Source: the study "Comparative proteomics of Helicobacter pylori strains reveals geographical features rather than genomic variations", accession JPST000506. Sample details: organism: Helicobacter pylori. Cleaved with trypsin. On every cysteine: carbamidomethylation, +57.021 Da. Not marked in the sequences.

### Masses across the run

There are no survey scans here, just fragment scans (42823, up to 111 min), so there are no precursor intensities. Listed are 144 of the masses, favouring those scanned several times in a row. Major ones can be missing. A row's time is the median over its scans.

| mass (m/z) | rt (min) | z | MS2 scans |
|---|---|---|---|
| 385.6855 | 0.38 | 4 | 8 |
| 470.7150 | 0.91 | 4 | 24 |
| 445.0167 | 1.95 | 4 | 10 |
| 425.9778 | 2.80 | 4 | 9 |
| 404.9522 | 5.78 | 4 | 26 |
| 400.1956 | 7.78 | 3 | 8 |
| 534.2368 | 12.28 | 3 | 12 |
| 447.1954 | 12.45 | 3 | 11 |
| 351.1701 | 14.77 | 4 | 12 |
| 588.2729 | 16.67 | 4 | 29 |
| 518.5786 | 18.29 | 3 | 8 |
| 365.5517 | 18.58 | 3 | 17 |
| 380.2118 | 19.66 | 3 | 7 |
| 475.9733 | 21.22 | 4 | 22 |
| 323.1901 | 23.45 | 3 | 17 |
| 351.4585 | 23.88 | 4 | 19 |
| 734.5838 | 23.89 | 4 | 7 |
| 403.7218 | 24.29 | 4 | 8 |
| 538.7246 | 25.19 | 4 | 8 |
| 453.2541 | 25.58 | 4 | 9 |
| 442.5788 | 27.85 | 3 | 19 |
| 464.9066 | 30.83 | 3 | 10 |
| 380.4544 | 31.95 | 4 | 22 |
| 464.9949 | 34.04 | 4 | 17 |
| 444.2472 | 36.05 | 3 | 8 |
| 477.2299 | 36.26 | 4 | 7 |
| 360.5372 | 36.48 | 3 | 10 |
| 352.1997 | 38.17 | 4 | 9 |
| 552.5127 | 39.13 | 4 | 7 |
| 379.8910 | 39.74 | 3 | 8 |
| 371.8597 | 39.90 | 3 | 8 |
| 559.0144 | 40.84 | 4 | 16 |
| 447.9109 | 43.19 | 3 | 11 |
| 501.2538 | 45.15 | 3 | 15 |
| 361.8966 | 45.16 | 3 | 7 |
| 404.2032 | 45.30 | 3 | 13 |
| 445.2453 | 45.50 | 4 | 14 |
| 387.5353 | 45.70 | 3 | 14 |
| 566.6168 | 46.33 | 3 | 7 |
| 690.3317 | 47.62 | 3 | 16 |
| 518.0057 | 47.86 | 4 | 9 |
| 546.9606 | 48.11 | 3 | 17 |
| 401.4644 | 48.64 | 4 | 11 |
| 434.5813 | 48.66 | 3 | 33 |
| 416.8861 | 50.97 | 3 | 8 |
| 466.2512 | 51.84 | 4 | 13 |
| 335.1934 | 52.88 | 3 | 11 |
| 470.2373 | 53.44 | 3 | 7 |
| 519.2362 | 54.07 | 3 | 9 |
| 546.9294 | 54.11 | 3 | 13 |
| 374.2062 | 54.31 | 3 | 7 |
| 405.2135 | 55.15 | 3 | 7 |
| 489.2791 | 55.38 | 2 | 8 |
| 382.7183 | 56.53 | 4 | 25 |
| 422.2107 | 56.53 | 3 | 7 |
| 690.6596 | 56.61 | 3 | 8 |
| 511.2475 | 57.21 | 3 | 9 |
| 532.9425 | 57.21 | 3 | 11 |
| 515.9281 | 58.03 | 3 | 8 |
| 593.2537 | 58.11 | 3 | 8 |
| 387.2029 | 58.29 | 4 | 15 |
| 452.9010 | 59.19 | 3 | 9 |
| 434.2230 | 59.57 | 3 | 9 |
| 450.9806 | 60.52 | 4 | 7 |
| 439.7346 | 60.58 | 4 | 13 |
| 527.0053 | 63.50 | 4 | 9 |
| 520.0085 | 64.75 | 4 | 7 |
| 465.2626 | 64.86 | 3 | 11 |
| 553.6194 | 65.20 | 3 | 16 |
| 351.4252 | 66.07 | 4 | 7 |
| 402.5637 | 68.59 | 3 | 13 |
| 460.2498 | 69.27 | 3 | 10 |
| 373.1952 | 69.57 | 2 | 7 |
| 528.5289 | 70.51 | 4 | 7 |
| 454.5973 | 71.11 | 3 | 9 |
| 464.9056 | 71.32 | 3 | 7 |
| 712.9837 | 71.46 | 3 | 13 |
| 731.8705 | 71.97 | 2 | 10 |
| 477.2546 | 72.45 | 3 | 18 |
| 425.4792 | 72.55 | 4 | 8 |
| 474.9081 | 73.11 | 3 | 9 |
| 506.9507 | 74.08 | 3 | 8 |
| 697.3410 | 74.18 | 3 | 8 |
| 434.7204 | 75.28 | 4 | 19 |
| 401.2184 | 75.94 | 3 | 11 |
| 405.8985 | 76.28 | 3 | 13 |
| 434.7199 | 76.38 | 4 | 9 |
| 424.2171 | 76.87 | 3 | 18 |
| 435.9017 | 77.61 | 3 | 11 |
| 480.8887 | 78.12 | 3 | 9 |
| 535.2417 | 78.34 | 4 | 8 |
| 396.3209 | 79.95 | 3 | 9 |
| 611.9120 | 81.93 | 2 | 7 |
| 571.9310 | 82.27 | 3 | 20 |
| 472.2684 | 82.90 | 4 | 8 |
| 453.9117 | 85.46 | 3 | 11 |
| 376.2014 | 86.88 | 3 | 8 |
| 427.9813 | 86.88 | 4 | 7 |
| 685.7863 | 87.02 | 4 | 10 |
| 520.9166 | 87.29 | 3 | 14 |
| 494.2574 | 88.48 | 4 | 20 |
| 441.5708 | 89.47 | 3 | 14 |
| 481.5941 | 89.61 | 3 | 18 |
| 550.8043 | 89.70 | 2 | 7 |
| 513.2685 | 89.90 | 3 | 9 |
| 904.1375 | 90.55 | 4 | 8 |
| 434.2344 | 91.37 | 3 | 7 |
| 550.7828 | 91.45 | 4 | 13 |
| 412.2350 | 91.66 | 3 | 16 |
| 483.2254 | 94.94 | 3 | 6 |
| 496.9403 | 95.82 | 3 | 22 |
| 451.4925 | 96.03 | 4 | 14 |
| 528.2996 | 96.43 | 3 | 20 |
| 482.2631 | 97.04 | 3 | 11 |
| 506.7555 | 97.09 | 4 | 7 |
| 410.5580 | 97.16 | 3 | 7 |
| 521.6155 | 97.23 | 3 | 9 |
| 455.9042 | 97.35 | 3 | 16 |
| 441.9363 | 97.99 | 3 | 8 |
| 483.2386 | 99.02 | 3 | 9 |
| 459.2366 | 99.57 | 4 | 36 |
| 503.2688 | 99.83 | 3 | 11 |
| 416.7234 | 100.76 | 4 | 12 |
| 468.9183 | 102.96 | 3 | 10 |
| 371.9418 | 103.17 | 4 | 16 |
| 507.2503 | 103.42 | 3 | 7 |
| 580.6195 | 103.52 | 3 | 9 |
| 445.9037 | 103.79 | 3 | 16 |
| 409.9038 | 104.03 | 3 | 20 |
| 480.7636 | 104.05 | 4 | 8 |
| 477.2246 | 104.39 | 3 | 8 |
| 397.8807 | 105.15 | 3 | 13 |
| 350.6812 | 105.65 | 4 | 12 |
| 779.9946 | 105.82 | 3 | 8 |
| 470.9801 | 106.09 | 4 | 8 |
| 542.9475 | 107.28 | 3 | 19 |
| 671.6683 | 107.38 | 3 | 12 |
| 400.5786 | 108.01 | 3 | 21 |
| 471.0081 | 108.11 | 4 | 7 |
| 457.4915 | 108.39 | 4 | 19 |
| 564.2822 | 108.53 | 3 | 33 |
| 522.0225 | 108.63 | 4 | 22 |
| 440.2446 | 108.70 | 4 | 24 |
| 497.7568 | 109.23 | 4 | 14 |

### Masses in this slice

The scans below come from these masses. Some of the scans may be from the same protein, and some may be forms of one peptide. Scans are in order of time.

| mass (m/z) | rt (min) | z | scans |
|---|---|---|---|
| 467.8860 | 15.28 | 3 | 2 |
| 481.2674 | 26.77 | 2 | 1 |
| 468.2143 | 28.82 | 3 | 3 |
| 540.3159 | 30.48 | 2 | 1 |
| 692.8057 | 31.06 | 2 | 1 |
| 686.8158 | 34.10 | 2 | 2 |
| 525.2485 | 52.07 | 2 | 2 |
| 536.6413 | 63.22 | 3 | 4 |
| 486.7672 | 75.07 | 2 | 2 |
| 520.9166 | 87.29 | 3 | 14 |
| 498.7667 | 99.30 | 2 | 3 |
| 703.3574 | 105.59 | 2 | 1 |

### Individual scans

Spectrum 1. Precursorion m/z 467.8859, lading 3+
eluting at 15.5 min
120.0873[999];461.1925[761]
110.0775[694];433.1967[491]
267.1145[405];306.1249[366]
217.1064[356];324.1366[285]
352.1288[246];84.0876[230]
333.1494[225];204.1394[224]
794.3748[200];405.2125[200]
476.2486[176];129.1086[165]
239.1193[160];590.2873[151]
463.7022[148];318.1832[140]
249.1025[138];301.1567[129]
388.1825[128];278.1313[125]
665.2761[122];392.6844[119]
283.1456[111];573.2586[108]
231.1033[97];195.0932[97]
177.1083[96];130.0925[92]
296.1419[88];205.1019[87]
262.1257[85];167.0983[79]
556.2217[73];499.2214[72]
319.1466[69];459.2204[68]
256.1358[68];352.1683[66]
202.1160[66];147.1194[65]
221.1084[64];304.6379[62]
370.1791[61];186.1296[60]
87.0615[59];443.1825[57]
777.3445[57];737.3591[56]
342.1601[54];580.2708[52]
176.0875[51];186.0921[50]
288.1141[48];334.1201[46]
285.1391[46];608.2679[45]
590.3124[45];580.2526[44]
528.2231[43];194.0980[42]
Ions assigned:
mz,ion
204.14,y2 +GK
318.18,y3 +N
405.21,y4 +S
476.25,y5 +A
590.29,y6 +N
737.36,y7 +F
794.37,y8 +G
267.11,b2 +HE
324.14,b3 +G
461.19,b4 +H
231.10,b4^2+
608.27,b5 +F
304.64,b5^2+
665.28,b6 +G
333.15,b6^2+
463.70,b8^2+ +FN
499.22,b9^2+ +A
301.16,y3-NH3
388.18,y4-NH3
459.22,y5-NH3
573.26,y6-NH3
777.34,y8-NH3
249.10,b2-H2O
306.12,b3-H2O
443.18,b4-H2O
239.12,a2
296.14,a3
433.20,a4
580.27,a5
342.16,internal-GHF
352.17,internal-FGF
Sequences that fit:
#1 HEGHFGFNASNGK [0.99]
From: Chaperonin GroEL (groEL, P42383)

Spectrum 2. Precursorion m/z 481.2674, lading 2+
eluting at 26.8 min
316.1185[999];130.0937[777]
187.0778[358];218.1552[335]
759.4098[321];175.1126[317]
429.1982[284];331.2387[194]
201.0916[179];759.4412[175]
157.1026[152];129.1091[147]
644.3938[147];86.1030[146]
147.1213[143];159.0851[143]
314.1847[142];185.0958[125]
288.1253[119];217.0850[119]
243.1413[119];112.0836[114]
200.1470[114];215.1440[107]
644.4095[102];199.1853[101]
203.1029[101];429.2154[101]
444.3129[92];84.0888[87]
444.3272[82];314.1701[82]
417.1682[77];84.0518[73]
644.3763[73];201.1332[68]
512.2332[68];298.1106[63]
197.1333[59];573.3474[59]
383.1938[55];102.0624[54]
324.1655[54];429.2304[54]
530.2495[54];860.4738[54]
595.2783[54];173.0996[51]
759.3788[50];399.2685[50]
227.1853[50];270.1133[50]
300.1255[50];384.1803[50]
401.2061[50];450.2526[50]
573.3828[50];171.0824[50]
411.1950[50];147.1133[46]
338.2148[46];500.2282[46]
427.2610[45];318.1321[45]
Ions assigned:
mz,ion
147.11,y1 +K
331.24,y3 +IA
444.31,y4 +L
644.39,y6 +AE
759.41,y7 +D
860.47,y8 +T
203.10,b2 +TT
318.13,b3 +D
314.18,y6-NH3^2+
Sequences that fit:
#1 TTDAELIAK [0.90]
From: Adenylate kinase (adk, A0A1Q9J9V1)

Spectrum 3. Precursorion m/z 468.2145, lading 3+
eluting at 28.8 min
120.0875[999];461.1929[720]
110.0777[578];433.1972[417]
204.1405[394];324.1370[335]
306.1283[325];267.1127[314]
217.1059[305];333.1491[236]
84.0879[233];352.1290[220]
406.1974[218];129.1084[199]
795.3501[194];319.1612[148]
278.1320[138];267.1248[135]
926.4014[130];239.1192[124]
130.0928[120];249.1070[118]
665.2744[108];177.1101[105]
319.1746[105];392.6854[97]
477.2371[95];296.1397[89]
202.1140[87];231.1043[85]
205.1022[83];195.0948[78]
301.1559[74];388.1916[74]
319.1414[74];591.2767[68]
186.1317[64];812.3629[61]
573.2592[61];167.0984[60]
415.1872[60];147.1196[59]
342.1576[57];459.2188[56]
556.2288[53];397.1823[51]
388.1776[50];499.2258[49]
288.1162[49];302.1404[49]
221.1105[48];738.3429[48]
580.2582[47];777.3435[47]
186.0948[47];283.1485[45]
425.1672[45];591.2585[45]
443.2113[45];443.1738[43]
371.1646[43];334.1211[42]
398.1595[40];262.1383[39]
Against scan 1, the neutral mass is about 0.99 Da heavier. Shared peaks include scan 1's b2, b4, b4^2+, b6, b6^2+ and b9^2+. Shifted by that mass: scan 1's y3 to 319.16, y4 to 406.20, y5 to 477.24, y6 to 591.28, y7 to 738.34.
Ions assigned:
mz,ion
319.16,y3 +N[Deamidated]GK
406.20,y4 +S
477.24,y5 +A
239.12,y5^2+
591.28,y6 +N
296.14,y6^2+
738.34,y7 +F
795.35,y8 +G
267.11,b2 +HE
461.19,b4 +GH
231.10,b4^2+
665.27,b6 +FG
333.15,b6^2+
812.36,b7 +F
926.40,b8 +N
499.23,b9^2+ +A
302.14,y3-NH3
388.18,y4-H2O
459.22,y5-H2O
573.26,y6-H2O
777.34,y8-H2O
443.17,b4-H2O
324.14,b6-H2O^2+
433.20,a4
319.14,internal-GFN
342.16,internal-GHF
Sequences that fit:
#1 HEGHFGFNASN[Deamidated]GK [0.98]
From: Chaperonin GroEL (groEL, P42383)

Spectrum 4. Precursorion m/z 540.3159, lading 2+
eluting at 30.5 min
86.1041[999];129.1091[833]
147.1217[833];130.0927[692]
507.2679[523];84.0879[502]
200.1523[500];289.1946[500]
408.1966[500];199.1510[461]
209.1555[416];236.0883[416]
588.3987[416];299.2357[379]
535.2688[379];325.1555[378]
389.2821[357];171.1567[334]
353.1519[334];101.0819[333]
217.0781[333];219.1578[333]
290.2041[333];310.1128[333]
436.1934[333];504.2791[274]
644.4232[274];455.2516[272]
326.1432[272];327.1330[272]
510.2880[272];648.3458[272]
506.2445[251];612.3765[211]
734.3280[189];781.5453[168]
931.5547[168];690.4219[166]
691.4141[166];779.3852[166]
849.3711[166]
Ions assigned:
mz,ion
644.42,y6
436.19,b4
535.27,b5 +V
648.35,b6 +L
408.20,a4
507.27,a5
Sequences that fit:
#1 SPNHVLATIK [0.90]
From: DNA polymerase III subunit delta (RGC53_05155, A0AAW8XDD6)

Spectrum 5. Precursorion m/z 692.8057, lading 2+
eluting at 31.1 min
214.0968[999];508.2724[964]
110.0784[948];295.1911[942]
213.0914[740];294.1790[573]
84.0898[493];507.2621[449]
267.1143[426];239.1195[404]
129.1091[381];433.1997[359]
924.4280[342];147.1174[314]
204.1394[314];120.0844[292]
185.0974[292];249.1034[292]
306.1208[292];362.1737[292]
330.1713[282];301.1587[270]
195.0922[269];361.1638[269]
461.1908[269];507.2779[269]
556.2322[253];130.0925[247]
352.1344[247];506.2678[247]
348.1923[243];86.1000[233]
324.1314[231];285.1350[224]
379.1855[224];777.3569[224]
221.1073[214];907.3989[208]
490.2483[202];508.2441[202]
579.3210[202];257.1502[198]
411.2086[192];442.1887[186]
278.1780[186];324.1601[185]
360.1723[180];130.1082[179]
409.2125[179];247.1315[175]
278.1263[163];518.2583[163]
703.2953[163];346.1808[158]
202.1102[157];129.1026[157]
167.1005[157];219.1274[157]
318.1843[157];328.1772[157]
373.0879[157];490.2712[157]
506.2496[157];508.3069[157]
Ions assigned:
mz,ion
777.36,y8
924.43,y9 +F
324.13,b3 +HEG
461.19,b4 +H
129.10,y1-H2O
556.23,y6-NH3
278.13,y6-H2O^2+
703.30,y7-NH3
907.40,y9-NH3
306.12,b3-H2O
Sequences that fit:
#1 HEGHFGFN[Ammonia-loss]ASNGK [0.25]
#2 HEGHFGFNASN[Ammonia-loss]GK [0.10]
Same sequence; the site is what is uncertain.
From: Chaperonin GroEL (groEL, P42383), if the peptide is right

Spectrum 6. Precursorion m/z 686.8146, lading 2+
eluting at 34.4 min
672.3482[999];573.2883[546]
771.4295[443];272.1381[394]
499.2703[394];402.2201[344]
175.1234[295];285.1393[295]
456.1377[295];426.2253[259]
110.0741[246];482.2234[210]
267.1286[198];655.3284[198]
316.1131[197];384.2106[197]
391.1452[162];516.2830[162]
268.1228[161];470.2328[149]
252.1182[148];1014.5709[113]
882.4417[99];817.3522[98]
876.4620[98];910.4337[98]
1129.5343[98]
Ions assigned:
mz,ion
426.23,y3 +HNR
573.29,y4 +F
672.35,y5 +V
771.43,y6 +V
1129.53,y9 +DNE
272.14,y2-NH3
655.33,y5-NH3
882.44,y7-H2O
456.14,b5-NH3
110.07,H immonium
Sequences that fit:
#1 GADDNEVVFHNR [0.90]
From: Adenylate kinase (adk, A0A1Q9J9V1)

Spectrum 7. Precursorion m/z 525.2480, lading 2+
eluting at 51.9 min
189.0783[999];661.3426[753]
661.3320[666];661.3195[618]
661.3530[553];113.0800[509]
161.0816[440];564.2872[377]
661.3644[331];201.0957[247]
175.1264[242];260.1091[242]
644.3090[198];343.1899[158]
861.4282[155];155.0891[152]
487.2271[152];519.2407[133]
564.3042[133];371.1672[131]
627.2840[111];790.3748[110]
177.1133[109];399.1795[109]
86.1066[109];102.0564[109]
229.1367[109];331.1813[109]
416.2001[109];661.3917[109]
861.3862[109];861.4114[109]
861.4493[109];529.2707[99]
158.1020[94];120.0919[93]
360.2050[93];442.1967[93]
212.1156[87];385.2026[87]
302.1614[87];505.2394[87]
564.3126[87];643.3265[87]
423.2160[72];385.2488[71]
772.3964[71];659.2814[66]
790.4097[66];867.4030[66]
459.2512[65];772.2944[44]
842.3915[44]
Ions assigned:
mz,ion
360.21,y3 +NAR
564.29,y5 +GF
661.34,y6 +P
790.37,y7 +E
861.43,y8 +A
260.11,b3 +GMA
644.31,y6-NH3
102.06,E immonium
Sequences that fit:
#1 GMAEPGFNAR [0.99]
From: TonB-dependent receptor (AM496_06355, A0ABD4B4G9)

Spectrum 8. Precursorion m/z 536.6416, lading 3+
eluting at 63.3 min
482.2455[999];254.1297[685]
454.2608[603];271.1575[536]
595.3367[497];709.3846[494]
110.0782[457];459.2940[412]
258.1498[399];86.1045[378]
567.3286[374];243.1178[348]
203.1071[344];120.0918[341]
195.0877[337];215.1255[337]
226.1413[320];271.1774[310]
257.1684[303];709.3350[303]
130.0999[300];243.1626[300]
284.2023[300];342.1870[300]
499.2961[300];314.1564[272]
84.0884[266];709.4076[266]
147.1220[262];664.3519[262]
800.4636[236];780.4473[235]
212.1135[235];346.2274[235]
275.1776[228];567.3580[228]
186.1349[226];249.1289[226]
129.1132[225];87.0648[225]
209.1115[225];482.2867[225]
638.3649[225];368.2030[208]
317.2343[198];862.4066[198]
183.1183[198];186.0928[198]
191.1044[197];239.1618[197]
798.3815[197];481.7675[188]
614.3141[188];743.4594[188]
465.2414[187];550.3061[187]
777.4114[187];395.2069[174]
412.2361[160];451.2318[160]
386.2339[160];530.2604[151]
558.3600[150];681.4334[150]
Ions assigned:
mz,ion
459.29,y4
558.36,y5 +V
800.46,y9
368.20,b3 +RNP
482.25,b4 +N
595.34,b5 +I
709.38,b6 +N
258.15,y2-NH3
254.13,b2-NH3
129.11,a1
Sequences that fit:
#1 RNPNINVGGGAVIAQK [0.90]
From: TonB-dependent receptor (AM496_06355, A0ABD4B4G9)

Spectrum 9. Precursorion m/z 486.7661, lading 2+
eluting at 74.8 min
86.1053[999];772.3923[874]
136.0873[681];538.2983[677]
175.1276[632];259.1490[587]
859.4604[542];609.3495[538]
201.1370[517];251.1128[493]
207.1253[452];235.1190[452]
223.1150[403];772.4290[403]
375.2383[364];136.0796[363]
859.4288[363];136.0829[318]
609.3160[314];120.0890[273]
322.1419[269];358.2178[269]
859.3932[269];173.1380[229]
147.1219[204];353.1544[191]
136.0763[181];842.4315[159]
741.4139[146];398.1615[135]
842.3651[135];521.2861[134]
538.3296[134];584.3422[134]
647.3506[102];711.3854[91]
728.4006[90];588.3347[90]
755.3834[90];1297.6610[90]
Ions assigned:
mz,ion
375.24,y3 +VTR
538.30,y4 +Y
772.39,y6 +YA
859.43,y7 +S
755.38,y6-NH3
136.08,Y immonium
Sequences that fit:
#1 LSYAYVTR [0.95]
From: TonB-dependent receptor (AM496_06355, A0ABD4B4G9)

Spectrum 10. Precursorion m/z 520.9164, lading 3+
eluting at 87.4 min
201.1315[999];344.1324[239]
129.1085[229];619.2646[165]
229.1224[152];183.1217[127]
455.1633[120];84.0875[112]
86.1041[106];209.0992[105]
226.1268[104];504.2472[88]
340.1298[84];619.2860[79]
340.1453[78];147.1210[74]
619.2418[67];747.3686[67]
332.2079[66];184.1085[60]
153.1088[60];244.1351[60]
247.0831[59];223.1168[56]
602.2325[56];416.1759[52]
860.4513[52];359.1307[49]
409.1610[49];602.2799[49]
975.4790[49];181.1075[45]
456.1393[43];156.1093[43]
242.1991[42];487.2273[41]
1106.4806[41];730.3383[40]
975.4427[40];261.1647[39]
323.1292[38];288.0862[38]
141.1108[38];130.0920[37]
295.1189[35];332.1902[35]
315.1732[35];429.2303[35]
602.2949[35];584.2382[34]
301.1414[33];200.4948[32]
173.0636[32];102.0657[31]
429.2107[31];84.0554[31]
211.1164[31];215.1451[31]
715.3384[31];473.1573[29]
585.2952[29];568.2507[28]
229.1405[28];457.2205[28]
Ions assigned:
mz,ion
332.19,y3 +ANK
504.25,y5 +GD
619.26,y6 +N[Deamidated]
747.37,y7 +K
860.45,y8 +L
975.48,y9 +D
602.28,y11^2+ +PM
229.12,b2 +DL
429.21,y4-H2O
602.23,y6-NH3
730.34,y7-NH3
340.15,b3-H2O
568.25,b5-H2O
Sequences that fit:
#1 DLEPMDLKN[Deamidated]GDANK [0.98]
From: Cytochrome C (C2842_07985, A0A1Q2S621)

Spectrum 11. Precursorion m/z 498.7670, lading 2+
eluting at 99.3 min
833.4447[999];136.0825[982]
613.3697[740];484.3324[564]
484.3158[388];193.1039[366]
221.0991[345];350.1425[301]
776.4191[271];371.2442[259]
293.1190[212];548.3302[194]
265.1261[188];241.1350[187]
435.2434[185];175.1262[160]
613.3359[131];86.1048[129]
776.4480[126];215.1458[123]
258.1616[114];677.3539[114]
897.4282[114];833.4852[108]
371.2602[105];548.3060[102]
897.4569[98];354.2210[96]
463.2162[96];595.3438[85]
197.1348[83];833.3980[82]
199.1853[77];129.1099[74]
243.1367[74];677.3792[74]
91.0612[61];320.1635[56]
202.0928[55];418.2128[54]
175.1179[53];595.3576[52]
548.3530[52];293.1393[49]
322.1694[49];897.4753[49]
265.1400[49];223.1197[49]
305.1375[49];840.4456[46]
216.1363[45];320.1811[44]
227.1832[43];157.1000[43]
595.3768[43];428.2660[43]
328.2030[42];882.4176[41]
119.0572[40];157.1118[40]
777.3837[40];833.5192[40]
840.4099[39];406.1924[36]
Ions assigned:
mz,ion
175.12,y1 +R
435.24,y3 +IM[Oxidation]
548.33,y4 +I
677.35,y5 +E
840.45,y6 +Y
897.46,y7 +G
157.10,b2 +VG
320.16,b3 +Y
157.11,y1-H2O
371.24,y3-CH4SO
418.21,y3-NH3
484.33,y4-CH4SO
613.37,y5-CH4SO
Sequences that fit:
#1 VGYEIIM[Oxidation]R [0.90]
From: Chaperonin GroEL (groEL, P42383)

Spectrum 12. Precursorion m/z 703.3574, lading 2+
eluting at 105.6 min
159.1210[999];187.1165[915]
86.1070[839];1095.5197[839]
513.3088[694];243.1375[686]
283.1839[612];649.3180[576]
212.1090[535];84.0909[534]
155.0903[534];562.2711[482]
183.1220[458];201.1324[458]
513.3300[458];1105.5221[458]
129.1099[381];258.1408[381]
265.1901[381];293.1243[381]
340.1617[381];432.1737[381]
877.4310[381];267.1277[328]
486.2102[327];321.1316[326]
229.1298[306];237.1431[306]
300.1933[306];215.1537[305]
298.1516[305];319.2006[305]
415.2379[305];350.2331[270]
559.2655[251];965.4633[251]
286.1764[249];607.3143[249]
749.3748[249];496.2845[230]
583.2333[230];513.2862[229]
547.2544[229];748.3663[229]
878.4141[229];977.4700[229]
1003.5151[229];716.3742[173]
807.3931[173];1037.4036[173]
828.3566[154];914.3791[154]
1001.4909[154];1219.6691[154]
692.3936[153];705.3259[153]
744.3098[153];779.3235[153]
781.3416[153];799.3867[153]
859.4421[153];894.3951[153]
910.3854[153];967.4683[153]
Ions assigned: nothing assigned
Sequences that fit: not identified

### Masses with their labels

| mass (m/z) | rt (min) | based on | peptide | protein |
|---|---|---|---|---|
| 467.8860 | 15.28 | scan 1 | HEGHFGFNASNGK | groEL |
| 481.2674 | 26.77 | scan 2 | TTDAELIAK | adk |
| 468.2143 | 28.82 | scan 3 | HEGHFGFNASN[Deamidated]GK | groEL |
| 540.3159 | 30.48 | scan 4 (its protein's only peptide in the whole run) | SPNHVLATIK | DNA polymerase III subunit delta (A0AAW8XDD6) (rests on one peptide) |
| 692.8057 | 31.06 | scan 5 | HEGHFGFN[Ammonia-loss]ASNGK (only a guess) | groEL, if the peptide is right |
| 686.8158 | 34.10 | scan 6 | GADDNEVVFHNR | adk |
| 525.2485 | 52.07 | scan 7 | GMAEPGFNAR | TonB-dependent receptor (A0ABD4B4G9) |
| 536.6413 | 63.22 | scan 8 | RNPNINVGGGAVIAQK | TonB-dependent receptor (A0ABD4B4G9) |
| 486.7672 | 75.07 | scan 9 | LSYAYVTR | TonB-dependent receptor (A0ABD4B4G9) |
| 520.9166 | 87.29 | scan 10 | DLEPMDLKN[Deamidated]GDANK | Cytochrome C (A0A1Q2S621) |
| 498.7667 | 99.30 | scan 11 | VGYEIIM[Oxidation]R | groEL |
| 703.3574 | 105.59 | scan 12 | no label | - |

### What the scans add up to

- Scans 1, 3 and 11: 2 peptides of Chaperonin GroEL (groEL, P42383). These scans cover residues 435-442 and 469-481 of its 546 residues. Scan 5 may belong here too.
- Scans 2 and 6: 2 peptides of Adenylate kinase (adk, A0A1Q9J9V1). These scans cover residues 16-24 and 134-145 of its 191 residues.
- Scans 7, 8 and 9: 3 peptides of TonB-dependent receptor (AM496_06355, A0ABD4B4G9). These scans cover residues 86-101, 552-559 and 795-804 of its 811 residues.